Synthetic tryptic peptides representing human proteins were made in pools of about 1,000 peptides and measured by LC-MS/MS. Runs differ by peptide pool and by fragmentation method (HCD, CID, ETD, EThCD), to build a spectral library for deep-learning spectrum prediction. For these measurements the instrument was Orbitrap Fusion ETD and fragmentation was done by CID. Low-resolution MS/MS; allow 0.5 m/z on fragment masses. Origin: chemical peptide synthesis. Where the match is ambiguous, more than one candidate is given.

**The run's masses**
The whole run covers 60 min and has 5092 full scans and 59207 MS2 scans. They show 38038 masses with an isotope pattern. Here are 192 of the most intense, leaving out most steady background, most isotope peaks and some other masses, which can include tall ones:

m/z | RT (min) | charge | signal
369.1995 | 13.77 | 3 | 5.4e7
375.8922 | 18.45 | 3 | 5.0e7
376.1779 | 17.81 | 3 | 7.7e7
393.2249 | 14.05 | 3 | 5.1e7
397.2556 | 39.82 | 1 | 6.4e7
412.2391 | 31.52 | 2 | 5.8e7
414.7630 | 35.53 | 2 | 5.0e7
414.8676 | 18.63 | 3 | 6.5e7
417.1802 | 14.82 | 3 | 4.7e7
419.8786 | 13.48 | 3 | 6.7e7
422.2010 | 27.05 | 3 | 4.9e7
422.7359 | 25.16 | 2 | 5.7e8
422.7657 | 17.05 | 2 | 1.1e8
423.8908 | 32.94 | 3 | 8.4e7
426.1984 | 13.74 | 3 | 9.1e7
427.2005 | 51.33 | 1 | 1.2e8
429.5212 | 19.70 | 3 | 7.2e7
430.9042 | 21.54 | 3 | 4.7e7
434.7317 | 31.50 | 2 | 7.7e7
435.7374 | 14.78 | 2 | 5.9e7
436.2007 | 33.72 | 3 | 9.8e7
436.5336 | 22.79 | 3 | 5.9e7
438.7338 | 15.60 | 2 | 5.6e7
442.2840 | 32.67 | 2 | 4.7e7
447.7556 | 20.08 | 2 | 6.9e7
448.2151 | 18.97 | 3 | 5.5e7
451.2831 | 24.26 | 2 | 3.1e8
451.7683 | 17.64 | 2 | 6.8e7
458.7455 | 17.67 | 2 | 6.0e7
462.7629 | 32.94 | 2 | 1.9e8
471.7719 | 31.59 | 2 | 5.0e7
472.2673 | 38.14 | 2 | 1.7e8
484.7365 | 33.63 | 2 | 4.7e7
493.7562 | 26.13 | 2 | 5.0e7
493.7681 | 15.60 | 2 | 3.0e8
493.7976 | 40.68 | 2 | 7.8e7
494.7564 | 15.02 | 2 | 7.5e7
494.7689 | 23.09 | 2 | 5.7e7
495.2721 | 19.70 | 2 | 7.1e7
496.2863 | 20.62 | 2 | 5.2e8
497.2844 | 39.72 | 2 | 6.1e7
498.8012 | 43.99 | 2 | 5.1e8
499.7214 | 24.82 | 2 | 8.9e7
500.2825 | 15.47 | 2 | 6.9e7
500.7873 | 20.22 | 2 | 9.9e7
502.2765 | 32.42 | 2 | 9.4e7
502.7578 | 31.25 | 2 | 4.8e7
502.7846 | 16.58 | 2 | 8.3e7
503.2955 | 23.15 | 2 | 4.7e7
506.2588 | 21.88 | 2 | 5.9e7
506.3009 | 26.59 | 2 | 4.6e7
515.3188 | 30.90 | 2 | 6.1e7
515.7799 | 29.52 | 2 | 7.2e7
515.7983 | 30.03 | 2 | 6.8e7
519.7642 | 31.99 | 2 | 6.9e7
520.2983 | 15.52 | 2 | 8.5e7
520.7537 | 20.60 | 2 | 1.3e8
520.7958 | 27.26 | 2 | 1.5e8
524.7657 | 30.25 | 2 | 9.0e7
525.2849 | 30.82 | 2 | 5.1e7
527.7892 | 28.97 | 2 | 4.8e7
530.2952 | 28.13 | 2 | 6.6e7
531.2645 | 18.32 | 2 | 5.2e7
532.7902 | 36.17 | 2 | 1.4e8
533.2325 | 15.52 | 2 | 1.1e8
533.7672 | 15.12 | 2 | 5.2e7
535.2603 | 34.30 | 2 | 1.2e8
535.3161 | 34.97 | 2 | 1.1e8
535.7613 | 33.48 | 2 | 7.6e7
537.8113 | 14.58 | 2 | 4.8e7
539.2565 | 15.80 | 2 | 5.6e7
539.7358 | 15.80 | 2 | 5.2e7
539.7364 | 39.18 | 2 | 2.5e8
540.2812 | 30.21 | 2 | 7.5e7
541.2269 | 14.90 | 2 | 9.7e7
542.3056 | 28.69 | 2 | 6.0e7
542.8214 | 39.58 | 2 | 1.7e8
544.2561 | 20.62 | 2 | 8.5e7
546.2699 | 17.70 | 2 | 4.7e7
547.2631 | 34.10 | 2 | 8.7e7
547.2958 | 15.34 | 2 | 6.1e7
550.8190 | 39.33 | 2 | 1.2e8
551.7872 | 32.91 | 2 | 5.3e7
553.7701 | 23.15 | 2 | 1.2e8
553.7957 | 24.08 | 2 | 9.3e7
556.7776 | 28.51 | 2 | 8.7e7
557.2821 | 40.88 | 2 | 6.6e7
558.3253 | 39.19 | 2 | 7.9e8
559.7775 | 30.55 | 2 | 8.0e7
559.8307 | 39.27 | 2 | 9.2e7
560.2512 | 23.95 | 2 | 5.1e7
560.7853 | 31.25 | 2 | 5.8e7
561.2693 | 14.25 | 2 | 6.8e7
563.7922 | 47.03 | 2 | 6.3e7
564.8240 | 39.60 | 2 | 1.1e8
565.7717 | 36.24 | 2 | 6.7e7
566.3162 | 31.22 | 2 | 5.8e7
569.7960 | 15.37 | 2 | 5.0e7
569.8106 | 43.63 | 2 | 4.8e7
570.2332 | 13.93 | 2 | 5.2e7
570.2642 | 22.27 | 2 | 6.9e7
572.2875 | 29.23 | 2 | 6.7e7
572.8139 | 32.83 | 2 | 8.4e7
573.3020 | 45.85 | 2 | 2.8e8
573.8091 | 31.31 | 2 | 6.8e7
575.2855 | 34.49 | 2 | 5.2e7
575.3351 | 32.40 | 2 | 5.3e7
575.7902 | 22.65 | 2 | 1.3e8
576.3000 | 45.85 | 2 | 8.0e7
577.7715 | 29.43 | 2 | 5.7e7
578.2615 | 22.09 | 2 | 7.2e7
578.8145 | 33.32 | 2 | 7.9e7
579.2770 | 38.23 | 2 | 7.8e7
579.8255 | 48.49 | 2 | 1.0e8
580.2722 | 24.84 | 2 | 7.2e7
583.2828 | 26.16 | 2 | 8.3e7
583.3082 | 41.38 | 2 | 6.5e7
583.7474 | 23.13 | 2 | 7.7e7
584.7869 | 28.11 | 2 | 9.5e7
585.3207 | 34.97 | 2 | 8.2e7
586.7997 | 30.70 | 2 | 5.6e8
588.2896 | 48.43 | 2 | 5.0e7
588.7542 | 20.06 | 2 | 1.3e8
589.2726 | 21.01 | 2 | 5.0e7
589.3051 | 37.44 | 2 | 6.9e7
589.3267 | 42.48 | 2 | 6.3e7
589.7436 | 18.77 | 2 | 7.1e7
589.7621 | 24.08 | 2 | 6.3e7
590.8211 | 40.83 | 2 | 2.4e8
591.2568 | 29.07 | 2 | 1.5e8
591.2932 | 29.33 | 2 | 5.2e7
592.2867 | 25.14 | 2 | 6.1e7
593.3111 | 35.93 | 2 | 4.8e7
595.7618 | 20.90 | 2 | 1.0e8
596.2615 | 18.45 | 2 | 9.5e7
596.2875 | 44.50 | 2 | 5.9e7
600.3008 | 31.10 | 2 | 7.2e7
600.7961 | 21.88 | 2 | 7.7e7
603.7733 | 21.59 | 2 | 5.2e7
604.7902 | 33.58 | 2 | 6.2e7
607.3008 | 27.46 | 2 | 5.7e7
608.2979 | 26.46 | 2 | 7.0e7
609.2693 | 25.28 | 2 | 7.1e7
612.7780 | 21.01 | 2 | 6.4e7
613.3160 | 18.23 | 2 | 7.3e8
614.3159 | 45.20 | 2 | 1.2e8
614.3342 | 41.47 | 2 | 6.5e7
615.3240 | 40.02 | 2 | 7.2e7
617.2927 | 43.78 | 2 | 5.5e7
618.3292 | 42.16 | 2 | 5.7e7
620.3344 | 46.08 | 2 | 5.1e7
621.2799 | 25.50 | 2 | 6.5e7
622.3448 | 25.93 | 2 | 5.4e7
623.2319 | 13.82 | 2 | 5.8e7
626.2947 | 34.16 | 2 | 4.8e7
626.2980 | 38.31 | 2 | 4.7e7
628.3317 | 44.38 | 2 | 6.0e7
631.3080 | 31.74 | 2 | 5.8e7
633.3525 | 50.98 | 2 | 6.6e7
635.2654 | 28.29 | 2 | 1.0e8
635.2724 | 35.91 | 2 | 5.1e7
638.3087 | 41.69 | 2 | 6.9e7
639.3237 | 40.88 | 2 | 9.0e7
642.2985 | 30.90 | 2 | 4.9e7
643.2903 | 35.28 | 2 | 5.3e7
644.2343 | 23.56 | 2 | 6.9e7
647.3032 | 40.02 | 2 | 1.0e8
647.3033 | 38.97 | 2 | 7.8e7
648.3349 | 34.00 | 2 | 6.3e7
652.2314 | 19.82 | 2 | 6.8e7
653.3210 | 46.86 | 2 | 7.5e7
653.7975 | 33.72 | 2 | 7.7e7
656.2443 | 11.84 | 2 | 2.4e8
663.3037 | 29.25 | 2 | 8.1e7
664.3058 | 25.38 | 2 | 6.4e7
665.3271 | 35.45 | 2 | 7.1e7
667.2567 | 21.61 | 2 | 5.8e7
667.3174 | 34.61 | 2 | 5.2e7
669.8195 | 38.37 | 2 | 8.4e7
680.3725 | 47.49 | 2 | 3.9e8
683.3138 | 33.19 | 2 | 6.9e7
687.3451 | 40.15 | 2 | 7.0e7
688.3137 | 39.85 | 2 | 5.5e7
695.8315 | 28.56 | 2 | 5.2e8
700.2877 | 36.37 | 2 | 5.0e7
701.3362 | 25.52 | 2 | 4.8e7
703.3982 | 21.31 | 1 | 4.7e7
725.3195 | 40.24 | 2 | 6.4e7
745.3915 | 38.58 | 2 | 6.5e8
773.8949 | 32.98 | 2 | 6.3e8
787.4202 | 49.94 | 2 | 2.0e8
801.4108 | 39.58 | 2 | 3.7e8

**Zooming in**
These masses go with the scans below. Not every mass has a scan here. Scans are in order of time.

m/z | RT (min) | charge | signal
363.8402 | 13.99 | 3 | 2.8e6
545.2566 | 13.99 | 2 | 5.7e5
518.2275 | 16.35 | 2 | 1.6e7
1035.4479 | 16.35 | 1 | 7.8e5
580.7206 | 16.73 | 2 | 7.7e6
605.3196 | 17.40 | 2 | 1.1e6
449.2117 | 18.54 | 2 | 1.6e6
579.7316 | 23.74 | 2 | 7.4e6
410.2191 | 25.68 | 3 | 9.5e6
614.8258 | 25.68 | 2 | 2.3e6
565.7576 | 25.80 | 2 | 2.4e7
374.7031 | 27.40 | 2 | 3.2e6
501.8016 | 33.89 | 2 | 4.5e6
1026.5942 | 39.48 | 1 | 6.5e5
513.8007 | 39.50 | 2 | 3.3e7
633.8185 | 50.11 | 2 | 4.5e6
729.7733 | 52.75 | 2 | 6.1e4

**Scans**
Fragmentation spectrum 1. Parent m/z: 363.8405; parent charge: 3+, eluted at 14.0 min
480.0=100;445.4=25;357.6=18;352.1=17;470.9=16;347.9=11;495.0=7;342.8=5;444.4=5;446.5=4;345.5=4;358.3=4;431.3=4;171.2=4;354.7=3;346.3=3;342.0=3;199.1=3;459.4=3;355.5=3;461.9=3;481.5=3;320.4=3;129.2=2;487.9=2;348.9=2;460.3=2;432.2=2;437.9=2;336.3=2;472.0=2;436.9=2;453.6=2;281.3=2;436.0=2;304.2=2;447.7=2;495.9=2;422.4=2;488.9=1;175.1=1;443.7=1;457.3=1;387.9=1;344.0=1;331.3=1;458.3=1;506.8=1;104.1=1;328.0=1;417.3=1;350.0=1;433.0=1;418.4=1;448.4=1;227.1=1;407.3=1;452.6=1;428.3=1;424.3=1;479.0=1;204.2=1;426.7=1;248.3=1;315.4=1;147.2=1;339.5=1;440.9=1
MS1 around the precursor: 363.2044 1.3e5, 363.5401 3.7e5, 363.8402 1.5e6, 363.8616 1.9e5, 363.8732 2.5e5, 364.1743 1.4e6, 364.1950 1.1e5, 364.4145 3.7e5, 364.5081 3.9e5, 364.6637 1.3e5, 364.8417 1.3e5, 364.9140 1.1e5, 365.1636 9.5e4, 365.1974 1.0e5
Peak identities:
431.3  y7 2+
480.0  y8 2+
129.2  y1-H2O
470.9  y8-H2O 2+
Best match: MPEHSTLM[Oxidation]K
P(correct): 90%

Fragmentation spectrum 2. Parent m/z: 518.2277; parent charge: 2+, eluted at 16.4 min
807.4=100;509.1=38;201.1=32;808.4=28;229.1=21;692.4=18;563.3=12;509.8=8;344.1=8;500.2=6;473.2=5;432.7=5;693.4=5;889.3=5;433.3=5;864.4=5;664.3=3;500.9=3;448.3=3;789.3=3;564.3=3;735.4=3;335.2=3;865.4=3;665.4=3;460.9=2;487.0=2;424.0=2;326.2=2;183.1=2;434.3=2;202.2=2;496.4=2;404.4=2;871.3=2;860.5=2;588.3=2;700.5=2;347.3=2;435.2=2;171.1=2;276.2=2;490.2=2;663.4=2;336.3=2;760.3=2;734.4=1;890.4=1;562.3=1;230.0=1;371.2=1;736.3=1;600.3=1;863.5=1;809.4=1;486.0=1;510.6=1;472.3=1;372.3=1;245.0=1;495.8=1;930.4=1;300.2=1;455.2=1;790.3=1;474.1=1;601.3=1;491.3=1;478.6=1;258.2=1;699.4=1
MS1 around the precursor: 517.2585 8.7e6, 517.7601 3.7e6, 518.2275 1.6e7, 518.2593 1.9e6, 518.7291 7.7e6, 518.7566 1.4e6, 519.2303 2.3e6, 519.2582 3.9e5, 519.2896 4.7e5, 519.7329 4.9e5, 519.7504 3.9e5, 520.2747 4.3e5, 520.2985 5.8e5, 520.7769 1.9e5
Peak identities:
448.3  y4
563.3  y5
692.4  y6
807.4  y7
404.4  y7 2+
460.9  y8 2+
229.1  b2
344.1  b3
473.2  b4
889.3  b8
789.3  y7-H2O
326.2  b3-H2O
201.1  a2
509.1  prec-H2O 2+
474.1  b4 isotope
564.3  y5 isotope
693.4  y6 isotope
808.4  y7 isotope
890.4  b8 isotope
Best match: DLDEDTAEK
P(correct): 99%

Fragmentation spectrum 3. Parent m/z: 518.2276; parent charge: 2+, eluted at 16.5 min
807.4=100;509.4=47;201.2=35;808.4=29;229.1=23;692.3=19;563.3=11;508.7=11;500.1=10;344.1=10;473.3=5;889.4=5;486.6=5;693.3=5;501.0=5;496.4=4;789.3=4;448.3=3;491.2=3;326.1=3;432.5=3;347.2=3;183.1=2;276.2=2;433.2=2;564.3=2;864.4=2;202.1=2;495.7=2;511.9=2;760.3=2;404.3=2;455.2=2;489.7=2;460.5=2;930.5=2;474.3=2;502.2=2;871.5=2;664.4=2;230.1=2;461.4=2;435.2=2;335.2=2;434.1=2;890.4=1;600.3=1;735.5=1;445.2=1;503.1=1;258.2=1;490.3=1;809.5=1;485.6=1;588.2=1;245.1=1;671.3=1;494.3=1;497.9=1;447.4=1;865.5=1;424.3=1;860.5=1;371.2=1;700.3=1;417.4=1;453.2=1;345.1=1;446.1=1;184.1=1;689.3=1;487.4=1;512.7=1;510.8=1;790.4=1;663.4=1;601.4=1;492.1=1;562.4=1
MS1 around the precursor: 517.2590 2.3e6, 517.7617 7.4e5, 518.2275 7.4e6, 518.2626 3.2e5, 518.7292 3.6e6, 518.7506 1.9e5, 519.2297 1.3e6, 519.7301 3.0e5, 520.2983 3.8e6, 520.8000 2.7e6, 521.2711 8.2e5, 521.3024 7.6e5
The same precursor as scan 2 and at about the same time. Recurring here: that scan's b2, b3, b4, b8, y4, y5, y6 and y7.
Peak identities:
276.2  y2
347.2  y3
448.3  y4
563.3  y5
692.3  y6
807.4  y7
229.1  b2
344.1  b3
473.3  b4
760.3  b7
889.4  b8
789.3  y7-H2O
326.1  b3-H2O
201.2  a2
509.4  prec-H2O 2+
474.3  b4 isotope
564.3  y5 isotope
693.3  y6 isotope
790.4  y7-H2O isotope
808.4  y7 isotope
890.4  b8 isotope
Best match: DLDEDTAEK
P(correct): 99%

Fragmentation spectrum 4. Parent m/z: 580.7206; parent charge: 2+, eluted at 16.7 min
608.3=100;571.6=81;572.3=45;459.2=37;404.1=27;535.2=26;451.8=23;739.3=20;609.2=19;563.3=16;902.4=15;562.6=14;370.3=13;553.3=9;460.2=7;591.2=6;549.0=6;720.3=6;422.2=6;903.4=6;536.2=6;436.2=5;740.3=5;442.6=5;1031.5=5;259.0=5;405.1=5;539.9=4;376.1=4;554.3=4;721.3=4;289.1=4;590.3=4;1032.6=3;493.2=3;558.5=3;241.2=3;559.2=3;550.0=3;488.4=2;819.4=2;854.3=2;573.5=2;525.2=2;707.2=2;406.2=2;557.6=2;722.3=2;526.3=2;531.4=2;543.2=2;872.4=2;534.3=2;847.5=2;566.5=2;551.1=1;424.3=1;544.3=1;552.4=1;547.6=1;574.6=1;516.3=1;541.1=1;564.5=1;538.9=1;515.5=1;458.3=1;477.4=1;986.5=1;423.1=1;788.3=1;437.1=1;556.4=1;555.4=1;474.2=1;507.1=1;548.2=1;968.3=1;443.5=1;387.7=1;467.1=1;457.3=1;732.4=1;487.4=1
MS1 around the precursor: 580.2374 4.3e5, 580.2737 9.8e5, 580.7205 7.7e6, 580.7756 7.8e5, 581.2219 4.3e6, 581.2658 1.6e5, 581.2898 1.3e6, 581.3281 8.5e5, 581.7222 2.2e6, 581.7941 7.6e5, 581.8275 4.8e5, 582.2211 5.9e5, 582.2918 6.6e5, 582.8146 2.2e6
Peak identities:
289.1  y2
436.2  y3
493.2  y4
608.3  y5
739.3  y6
370.3  y6 2+
902.4  y7
451.8  y7 2+
1031.5  y8
259.0  b2
422.2  b3
553.3  b4
590.3  y5-H2O
591.2  y5-NH3
241.2  b2-H2O
404.1  b3-H2O
535.2  b4-H2O
707.2  b6-H2O
854.3  b7-H2O
571.6  prec-H2O 2+
405.1  b3-H2O isotope
423.1  b3 isotope
437.1  y3 isotope
536.2  b4-H2O isotope
554.3  b4 isotope
609.2  y5 isotope
740.3  y6 isotope
903.4  y7 isotope
1032.6  y8 isotope
Best match: EEYMN[Deamidated]GM[Oxidation]NR
P(correct): 98%

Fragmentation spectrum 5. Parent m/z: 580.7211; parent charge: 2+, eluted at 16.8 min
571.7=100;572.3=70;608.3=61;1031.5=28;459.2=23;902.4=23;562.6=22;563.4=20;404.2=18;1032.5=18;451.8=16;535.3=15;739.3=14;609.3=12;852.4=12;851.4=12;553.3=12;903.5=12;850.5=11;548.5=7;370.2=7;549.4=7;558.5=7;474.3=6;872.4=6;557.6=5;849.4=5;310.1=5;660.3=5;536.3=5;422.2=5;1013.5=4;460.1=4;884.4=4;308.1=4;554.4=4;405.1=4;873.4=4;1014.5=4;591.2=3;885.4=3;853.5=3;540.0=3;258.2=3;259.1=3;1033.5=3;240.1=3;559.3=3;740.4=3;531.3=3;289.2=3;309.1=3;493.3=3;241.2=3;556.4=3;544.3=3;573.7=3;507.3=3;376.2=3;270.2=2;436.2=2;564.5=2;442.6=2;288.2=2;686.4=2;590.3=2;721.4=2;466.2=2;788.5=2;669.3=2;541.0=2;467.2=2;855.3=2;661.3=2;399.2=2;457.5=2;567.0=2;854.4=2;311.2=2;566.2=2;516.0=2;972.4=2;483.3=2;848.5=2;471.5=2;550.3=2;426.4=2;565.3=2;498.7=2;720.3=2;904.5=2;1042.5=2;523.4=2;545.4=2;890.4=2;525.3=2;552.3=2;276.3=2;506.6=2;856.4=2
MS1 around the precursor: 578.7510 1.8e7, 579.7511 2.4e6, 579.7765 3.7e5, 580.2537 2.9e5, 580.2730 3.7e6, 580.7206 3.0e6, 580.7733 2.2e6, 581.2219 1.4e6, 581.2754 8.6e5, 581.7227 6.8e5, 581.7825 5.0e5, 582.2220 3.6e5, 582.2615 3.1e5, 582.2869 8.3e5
Same precursor as scan 4 and at about the same time. Recurring here: scan 4's y2, y3, y4, y5, y6, y7, y7 2+ and y8.
Peak identities:
289.2  y2
436.2  y3
493.3  y4
608.3  y5
739.3  y6
902.4  y7
451.8  y7 2+
1031.5  y8
422.2  b3
553.3  b4
872.4  b7
591.2  y5-NH3
721.4  y6-H2O
884.4  y7-H2O
1013.5  y8-H2O
404.2  b3-H2O
535.3  b4-H2O
855.3  b7-NH3
571.7  prec-H2O 2+
405.1  b3-H2O isotope
536.3  b4-H2O isotope
554.4  b4 isotope
609.3  y5 isotope
740.4  y6 isotope
873.4  b7 isotope
903.5  y7 isotope
1032.5  y8 isotope
Best match: EEYMN[Deamidated]GM[Oxidation]NR
P(correct): 99%

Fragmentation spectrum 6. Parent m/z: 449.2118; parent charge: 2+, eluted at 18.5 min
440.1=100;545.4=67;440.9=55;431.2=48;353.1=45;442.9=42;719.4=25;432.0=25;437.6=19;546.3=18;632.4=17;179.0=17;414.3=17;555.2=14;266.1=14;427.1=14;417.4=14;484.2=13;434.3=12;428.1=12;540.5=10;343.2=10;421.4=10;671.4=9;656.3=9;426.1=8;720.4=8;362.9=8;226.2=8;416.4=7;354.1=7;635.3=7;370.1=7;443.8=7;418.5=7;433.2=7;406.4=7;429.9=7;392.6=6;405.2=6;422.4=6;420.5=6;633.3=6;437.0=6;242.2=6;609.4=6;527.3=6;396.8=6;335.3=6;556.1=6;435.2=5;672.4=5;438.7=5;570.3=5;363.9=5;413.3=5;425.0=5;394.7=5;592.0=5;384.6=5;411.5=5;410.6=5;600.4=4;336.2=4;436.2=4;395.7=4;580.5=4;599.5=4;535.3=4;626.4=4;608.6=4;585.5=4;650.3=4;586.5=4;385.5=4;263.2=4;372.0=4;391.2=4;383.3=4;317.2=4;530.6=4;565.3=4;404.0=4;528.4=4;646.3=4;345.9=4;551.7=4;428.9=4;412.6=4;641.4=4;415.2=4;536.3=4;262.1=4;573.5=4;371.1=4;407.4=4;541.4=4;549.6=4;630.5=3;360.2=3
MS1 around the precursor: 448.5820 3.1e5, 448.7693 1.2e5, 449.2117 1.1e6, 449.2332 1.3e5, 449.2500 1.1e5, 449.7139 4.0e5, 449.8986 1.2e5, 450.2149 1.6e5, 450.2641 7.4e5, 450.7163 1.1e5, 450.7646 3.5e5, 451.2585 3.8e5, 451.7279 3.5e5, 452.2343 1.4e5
Peak identities:
179.0  y1
266.1  y2
353.1  y3
484.2  y4
555.2  y5
656.3  y6
242.2  b2
343.2  b3
414.3  b4
545.4  b5
632.4  b6
719.4  b7
527.3  b5-H2O
440.1  prec-H2O 2+
354.1  y3 isotope
415.2  b4 isotope
546.3  b5 isotope
556.1  y5 isotope
633.3  b6 isotope
720.4  b7 isotope
Best match: KLTAMSSC[Carbamidomethyl]
P(correct): 99%

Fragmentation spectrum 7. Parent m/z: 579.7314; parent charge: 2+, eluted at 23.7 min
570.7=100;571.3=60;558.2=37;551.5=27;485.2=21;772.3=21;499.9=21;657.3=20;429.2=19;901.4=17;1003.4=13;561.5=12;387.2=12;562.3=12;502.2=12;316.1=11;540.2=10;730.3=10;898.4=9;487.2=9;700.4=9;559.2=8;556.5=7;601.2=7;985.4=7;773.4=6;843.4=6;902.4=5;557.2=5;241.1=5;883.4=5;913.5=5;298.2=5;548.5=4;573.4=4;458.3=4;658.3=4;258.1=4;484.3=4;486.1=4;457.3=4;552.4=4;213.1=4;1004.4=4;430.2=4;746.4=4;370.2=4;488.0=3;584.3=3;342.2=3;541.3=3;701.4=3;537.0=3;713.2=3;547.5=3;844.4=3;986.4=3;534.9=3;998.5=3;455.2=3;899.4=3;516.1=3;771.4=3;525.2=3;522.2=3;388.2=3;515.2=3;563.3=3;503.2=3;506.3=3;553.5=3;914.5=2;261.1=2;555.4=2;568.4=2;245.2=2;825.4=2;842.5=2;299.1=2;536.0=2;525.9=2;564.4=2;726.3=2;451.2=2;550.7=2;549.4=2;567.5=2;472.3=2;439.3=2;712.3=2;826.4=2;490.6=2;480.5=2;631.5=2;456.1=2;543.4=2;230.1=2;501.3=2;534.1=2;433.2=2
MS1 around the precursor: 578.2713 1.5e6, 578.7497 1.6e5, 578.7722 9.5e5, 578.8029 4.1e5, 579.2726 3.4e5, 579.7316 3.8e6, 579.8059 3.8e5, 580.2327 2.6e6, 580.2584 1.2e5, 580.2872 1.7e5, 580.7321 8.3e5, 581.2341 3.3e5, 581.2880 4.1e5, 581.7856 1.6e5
Peak identities:
316.1  y2
429.2  y3
558.2  y4
657.3  y5
772.3  y6
901.4  y7
998.5  y8
499.9  y8 2+
258.1  b2
387.2  b3
502.2  b4
601.2  b5
730.3  b6
843.4  b7
1003.4  b8
540.2  y4-H2O
883.4  y7-H2O
484.3  b4-H2O
712.3  b6-H2O
825.4  b7-H2O
985.4  b8-H2O
230.1  a2
570.7  prec-H2O 2+
388.2  b3 isotope
430.2  y3 isotope
503.2  b4 isotope
541.3  y4-H2O isotope
559.2  y4 isotope
658.3  y5 isotope
773.4  y6 isotope
844.4  b7 isotope
902.4  y7 isotope
986.4  b8-H2O isotope
1004.4  b8 isotope
Best match: C[Carbamidomethyl]PEDVELC[Carbamidomethyl]H
P(correct): 99%

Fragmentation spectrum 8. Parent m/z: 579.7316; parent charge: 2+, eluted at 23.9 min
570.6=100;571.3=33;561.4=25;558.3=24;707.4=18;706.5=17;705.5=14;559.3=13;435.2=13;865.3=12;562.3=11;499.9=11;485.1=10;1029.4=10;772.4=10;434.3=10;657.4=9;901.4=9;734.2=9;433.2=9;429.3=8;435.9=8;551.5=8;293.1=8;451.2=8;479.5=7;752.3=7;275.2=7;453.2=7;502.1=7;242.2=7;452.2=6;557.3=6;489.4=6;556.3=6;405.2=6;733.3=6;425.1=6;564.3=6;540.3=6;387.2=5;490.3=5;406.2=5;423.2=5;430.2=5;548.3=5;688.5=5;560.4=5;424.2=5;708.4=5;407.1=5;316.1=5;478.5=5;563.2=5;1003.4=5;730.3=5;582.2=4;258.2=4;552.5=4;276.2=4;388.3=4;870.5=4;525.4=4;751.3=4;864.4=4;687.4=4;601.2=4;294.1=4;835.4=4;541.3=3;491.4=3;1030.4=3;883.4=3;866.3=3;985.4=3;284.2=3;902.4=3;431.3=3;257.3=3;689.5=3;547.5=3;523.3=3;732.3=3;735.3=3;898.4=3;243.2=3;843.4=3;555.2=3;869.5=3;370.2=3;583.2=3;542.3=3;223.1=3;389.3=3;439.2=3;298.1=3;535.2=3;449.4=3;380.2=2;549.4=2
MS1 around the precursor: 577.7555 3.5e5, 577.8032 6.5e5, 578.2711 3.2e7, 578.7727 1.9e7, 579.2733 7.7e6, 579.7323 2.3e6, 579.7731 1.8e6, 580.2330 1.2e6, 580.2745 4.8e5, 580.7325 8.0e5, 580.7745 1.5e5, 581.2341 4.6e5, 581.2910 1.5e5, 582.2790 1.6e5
Same precursor as scan 7 and at about the same time. Shared peaks include scan 7's b8, y2, y3, y4, y5, y6, y7 and y8 2+.
Peak identities:
316.1  y2
429.3  y3
558.3  y4
657.4  y5
772.4  y6
901.4  y7
499.9  y8 2+
258.2  b2
387.2  b3
502.1  b4
601.2  b5
730.3  b6
843.4  b7
1003.4  b8
298.1  y2-H2O
540.3  y4-H2O
883.4  y7-H2O
985.4  b8-H2O
570.6  prec-H2O 2+
902.4  y7 isotope
Best match: C[Carbamidomethyl]PEDVELC[Carbamidomethyl]H
P(correct): 99%

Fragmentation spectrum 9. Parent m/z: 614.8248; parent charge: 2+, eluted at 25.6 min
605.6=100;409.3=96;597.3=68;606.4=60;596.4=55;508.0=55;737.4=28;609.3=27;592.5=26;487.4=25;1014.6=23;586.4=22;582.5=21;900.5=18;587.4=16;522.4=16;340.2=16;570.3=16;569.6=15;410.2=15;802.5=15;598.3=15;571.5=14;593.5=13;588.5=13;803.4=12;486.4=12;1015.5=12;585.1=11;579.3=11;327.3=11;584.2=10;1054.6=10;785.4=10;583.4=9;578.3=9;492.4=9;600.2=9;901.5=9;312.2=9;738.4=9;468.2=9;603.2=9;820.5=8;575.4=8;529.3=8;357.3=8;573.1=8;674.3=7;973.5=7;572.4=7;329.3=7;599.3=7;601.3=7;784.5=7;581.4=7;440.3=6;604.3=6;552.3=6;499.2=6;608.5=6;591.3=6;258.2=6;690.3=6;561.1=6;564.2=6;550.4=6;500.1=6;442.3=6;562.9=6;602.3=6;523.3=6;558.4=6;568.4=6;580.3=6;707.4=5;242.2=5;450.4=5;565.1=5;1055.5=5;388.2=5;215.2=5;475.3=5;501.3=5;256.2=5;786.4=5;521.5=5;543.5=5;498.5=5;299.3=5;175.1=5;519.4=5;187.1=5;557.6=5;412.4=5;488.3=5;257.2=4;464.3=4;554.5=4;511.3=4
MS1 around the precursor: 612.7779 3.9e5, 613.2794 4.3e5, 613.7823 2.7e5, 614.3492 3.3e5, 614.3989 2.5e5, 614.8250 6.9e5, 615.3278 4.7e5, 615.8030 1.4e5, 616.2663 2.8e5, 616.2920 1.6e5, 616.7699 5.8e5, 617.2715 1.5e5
Peak identities:
175.1  y1
409.3  y3
522.4  y4
609.3  y5
737.4  y6
900.5  y7
1014.6  y8
508.0  y8 2+
215.2  b2
329.3  b3
492.4  b4
707.4  b6
820.5  b7
1054.6  b9
591.3  y5-H2O
475.3  b4-NH3
603.2  b5-NH3
690.3  b6-NH3
802.5  b7-H2O
187.1  a2
464.3  a4
312.2  y2 or b3-NH3
605.6  prec-H2O 2+
410.2  y3 isotope
523.3  y4 isotope
738.4  y6 isotope
901.5  y7 isotope
1015.5  y8 isotope
1055.5  b9 isotope
Best match: TLNYQSLPHR
P(correct): 99%

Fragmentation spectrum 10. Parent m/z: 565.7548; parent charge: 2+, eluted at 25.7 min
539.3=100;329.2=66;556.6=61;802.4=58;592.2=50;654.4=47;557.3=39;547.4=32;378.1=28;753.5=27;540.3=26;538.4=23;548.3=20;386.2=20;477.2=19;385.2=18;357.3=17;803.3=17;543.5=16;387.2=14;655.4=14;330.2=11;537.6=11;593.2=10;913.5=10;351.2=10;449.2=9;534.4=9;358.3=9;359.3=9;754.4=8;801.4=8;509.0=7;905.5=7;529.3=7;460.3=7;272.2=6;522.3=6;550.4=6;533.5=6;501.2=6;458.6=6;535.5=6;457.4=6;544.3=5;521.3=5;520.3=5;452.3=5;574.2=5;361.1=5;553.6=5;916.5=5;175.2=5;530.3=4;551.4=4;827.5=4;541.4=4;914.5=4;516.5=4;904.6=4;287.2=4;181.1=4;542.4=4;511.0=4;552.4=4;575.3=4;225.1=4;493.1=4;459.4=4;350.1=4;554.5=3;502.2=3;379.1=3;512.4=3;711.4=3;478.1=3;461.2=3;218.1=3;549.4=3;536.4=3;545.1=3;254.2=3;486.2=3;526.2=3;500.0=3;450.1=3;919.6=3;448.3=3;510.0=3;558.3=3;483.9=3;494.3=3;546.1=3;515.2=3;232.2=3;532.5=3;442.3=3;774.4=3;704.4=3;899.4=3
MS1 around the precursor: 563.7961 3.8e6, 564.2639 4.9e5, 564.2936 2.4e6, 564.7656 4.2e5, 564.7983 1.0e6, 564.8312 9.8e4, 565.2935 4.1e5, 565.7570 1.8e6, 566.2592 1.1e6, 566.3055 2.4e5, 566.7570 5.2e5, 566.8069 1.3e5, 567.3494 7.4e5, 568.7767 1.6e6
Peak identities:
175.2  y1
232.2  y2
329.2  y3
442.3  y4
539.3  y5
654.4  y6
753.5  y7
913.5  y8
218.1  b2
378.1  b3
477.2  b4
592.2  b5
802.4  b7
899.4  b8
522.3  y5-NH3
574.2  b5-H2O
350.1  a3
449.2  a4
556.6  prec-H2O 2+
379.1  b3 isotope
478.1  b4 isotope
540.3  y5 isotope
593.2  b5 isotope
655.4  y6 isotope
754.4  y7 isotope
803.3  b7 isotope
914.5  y8 isotope
Best match: C[Carbamidomethyl]GC[Carbamidomethyl]VDPLPGR
P(correct): 90%

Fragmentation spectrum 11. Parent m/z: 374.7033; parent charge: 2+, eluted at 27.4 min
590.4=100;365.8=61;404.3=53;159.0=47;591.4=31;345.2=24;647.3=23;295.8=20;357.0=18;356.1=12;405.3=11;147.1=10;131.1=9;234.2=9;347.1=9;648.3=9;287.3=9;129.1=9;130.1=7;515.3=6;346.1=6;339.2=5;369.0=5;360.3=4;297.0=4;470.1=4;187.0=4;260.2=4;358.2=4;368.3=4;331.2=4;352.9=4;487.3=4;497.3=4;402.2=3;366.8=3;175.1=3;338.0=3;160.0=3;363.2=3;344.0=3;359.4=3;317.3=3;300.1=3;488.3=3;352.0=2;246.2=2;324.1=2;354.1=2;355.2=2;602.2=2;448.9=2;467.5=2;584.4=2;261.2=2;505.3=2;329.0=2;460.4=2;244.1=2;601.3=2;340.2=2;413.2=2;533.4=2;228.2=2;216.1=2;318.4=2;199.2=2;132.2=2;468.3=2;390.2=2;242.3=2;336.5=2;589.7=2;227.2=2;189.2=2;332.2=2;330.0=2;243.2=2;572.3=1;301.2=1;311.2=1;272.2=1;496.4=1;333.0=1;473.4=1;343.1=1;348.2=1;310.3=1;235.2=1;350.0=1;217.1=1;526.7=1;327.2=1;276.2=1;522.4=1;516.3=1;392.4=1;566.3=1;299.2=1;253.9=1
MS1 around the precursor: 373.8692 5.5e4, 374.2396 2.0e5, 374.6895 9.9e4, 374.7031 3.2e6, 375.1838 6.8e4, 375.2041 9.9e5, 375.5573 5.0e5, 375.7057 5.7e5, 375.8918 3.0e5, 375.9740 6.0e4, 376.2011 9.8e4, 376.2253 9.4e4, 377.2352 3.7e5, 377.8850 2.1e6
Peak identities:
147.1  y1
234.2  y2
347.1  y3
404.3  y4
590.4  y5
295.8  y5 2+
647.3  y6
345.2  b3
402.2  b4
515.3  b5
602.2  b6
129.1  y1-H2O
497.3  b5-H2O
131.1  a2
365.8  prec-H2O 2+
405.3  y4 isotope
516.3  b5 isotope
591.4  y5 isotope
648.3  y6 isotope
Best match: TGWGLSK
P(correct): 99%

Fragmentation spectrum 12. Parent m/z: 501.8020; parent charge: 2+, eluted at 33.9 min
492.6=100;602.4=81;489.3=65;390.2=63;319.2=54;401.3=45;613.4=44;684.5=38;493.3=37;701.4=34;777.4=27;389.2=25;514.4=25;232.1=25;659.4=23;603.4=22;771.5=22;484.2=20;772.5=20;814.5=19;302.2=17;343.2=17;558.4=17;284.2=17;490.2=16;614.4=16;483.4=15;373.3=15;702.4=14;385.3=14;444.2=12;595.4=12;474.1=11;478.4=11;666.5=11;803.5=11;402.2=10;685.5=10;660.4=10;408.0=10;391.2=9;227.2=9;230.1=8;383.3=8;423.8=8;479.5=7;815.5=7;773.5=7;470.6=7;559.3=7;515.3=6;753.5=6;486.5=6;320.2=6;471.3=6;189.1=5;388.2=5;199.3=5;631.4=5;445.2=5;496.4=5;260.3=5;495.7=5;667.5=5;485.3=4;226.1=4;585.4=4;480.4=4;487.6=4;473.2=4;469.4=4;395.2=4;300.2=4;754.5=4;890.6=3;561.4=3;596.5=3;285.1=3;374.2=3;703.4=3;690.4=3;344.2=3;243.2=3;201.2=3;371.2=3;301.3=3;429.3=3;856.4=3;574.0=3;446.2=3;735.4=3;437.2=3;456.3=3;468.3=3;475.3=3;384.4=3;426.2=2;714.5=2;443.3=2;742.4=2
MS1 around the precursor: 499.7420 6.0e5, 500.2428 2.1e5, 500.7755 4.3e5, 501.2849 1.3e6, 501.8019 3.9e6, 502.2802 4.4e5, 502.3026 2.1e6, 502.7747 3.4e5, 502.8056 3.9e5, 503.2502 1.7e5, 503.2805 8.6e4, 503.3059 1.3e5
Peak identities:
232.1  y2
319.2  y3
390.2  y4
489.3  y5
602.4  y6
701.4  y7
814.5  y8
408.0  y8 2+
189.1  b2
302.2  b3
401.3  b4
514.4  b5
613.4  b6
684.5  b7
771.5  b8
471.3  y5-H2O
284.2  b3-H2O
383.3  b4-H2O
496.4  b5-H2O
595.4  b6-H2O
666.5  b7-H2O
753.5  b8-H2O
373.3  a4
492.6  prec-H2O 2+
384.4  b4-H2O isotope
391.2  y4 isotope
402.2  b4 isotope
490.2  y5 isotope
515.3  b5 isotope
596.5  b6-H2O isotope
603.4  y6 isotope
614.4  b6 isotope
667.5  b7-H2O isotope
685.5  b7 isotope
702.4  y7 isotope
754.5  b8-H2O isotope
815.5  y8 isotope
Best match: TSLVLVASGR
P(correct): 99%

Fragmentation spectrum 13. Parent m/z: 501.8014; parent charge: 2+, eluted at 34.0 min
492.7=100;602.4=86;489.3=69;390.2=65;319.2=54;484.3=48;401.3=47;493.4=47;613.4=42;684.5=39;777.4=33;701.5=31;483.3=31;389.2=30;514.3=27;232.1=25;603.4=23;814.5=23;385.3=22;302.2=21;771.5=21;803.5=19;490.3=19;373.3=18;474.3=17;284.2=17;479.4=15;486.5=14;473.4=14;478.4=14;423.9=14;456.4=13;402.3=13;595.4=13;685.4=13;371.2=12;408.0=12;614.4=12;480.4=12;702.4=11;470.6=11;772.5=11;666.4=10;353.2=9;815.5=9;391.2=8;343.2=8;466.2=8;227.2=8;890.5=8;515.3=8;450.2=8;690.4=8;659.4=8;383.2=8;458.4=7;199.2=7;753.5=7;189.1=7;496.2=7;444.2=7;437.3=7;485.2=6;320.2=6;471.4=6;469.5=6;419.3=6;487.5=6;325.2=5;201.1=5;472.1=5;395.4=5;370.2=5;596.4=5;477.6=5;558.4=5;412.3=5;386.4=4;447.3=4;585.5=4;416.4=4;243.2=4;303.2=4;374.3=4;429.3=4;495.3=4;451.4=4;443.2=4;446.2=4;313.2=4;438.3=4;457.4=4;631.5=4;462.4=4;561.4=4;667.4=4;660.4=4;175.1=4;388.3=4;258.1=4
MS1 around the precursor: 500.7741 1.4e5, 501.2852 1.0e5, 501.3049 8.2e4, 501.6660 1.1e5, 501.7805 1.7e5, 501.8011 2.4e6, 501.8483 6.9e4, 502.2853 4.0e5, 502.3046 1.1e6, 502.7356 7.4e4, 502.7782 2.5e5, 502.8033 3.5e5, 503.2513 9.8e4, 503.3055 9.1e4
The same precursor as scan 12 and at about the same time. Shared peaks include that scan's y2, y3, y4, y5, y6, y7, y8 and y8 2+.
Peak identities:
175.1  y1
232.1  y2
319.2  y3
390.2  y4
489.3  y5
602.4  y6
701.5  y7
814.5  y8
408.0  y8 2+
189.1  b2
302.2  b3
401.3  b4
514.3  b5
613.4  b6
684.5  b7
771.5  b8
284.2  b3-H2O
383.2  b4-H2O
595.4  b6-H2O
666.4  b7-H2O
753.5  b8-H2O
373.3  a4
492.7  prec-H2O 2+
391.2  y4 isotope
402.3  b4 isotope
490.3  y5 isotope
515.3  b5 isotope
596.4  b6-H2O isotope
603.4  y6 isotope
614.4  b6 isotope
667.4  b7-H2O isotope
685.4  b7 isotope
702.4  y7 isotope
772.5  b8 isotope
815.5  y8 isotope
Best match: TSLVLVASGR
P(correct): 99%

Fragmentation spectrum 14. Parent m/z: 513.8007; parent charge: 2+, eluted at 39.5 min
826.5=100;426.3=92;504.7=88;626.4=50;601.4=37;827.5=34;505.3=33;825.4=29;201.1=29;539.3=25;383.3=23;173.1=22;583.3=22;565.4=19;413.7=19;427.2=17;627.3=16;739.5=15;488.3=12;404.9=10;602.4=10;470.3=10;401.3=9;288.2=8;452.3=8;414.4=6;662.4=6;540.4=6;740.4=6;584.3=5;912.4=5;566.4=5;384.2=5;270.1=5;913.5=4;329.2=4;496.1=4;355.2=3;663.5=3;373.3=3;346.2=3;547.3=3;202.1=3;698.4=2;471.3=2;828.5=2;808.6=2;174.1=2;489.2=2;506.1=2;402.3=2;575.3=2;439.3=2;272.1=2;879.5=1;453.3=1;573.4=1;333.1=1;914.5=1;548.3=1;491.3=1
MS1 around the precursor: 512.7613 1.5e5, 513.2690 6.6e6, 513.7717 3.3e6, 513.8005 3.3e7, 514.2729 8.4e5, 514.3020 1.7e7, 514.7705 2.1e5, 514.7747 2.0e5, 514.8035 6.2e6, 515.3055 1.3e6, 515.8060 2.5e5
Peak identities:
272.1  y2
329.2  y3
426.3  y4
539.3  y5
626.4  y6
739.5  y7
826.5  y8
413.7  y8 2+
201.1  b2
288.2  b3
401.3  b4
488.3  b5
601.4  b6
698.4  b7
808.6  y8-H2O
404.9  y8-H2O 2+
383.3  b4-H2O
583.3  b6-H2O
173.1  a2
373.3  a4
470.3  b5-H2O or y9 2+
504.7  prec-H2O 2+
402.3  b4 isotope
427.2  y4 isotope
489.2  b5 isotope
540.4  y5 isotope
584.3  b6-H2O isotope
602.4  b6 isotope
627.3  y6 isotope
740.4  y7 isotope
827.5  y8 isotope
Best match: SLSLSLPGPR
P(correct): 99%

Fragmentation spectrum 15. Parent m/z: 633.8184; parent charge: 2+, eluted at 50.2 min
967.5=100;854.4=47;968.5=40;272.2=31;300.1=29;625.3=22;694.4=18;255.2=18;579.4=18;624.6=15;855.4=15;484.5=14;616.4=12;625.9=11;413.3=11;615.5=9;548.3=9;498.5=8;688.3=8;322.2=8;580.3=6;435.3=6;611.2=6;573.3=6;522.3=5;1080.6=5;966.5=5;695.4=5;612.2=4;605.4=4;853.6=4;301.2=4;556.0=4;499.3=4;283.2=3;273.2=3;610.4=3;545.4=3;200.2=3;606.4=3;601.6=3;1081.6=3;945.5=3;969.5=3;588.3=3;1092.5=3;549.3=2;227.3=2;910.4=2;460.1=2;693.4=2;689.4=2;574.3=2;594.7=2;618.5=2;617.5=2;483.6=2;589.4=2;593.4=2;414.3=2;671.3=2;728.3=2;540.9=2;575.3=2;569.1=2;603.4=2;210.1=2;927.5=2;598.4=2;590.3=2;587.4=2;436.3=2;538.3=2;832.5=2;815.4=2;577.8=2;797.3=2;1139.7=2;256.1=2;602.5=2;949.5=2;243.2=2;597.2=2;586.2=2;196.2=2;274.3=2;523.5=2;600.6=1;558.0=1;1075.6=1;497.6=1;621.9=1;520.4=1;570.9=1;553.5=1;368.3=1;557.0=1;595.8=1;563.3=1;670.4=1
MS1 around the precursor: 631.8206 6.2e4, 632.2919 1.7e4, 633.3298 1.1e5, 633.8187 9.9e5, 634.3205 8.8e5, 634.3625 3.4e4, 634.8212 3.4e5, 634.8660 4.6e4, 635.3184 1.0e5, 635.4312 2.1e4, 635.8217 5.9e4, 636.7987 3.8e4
Peak identities:
322.2  y2
435.3  y3
522.3  y4
579.4  y5
694.4  y6
854.4  y7
967.5  y8
484.5  y8 2+
1080.6  y9
300.1  b2
413.3  b3
573.3  b4
688.3  b5
945.5  b8
1092.5  b9
671.3  b5-NH3
272.2  a2
624.6  prec-H2O 2+
414.3  b3 isotope
436.3  y3 isotope
574.3  b4 isotope
580.3  y5 isotope
689.4  b5 isotope
695.4  y6 isotope
855.4  y7 isotope
968.5  y8 isotope
1081.6  y9 isotope
Best match: WLLC[Carbamidomethyl]N[Deamidated]GSLFR
P(correct): 99%

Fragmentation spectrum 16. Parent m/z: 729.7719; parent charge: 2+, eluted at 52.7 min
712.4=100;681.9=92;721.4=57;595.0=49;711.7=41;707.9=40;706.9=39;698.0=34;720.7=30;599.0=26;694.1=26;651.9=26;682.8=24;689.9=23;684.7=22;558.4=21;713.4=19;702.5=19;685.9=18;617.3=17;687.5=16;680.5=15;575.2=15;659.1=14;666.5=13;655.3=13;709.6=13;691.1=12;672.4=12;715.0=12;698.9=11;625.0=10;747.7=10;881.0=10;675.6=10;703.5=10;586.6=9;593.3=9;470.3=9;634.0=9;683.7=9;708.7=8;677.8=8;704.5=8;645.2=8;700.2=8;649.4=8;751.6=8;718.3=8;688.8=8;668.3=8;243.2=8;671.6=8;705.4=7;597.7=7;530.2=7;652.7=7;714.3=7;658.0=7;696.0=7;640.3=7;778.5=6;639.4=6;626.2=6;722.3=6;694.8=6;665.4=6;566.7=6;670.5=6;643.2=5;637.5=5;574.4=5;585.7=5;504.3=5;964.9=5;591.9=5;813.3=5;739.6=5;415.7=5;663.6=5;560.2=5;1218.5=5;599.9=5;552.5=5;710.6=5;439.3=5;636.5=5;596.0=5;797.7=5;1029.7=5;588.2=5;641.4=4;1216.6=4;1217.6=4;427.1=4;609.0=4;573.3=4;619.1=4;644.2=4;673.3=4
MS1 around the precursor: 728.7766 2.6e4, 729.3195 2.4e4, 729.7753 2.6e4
Peak identities: none made
Best match: no peptide assigned

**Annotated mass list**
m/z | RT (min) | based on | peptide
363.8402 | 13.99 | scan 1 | MPEHSTLM[Oxidation]K
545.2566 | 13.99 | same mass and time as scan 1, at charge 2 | MPEHSTLM[Oxidation]K
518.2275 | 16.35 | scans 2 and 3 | DLDEDTAEK
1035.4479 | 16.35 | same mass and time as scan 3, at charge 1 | DLDEDTAEK
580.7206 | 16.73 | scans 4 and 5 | EEYMN[Deamidated]GM[Oxidation]NR
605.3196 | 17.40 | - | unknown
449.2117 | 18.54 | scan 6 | KLTAMSSC[Carbamidomethyl]
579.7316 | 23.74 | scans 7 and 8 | C[Carbamidomethyl]PEDVELC[Carbamidomethyl]H
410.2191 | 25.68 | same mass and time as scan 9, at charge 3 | TLNYQSLPHR
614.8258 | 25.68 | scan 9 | TLNYQSLPHR
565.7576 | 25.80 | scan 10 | C[Carbamidomethyl]GC[Carbamidomethyl]VDPLPGR
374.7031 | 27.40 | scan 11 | TGWGLSK
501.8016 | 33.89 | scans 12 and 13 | TSLVLVASGR
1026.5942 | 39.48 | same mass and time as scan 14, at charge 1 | SLSLSLPGPR
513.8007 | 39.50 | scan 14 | SLSLSLPGPR
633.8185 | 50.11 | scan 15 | WLLC[Carbamidomethyl]N[Deamidated]GSLFR
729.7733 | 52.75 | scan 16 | unknown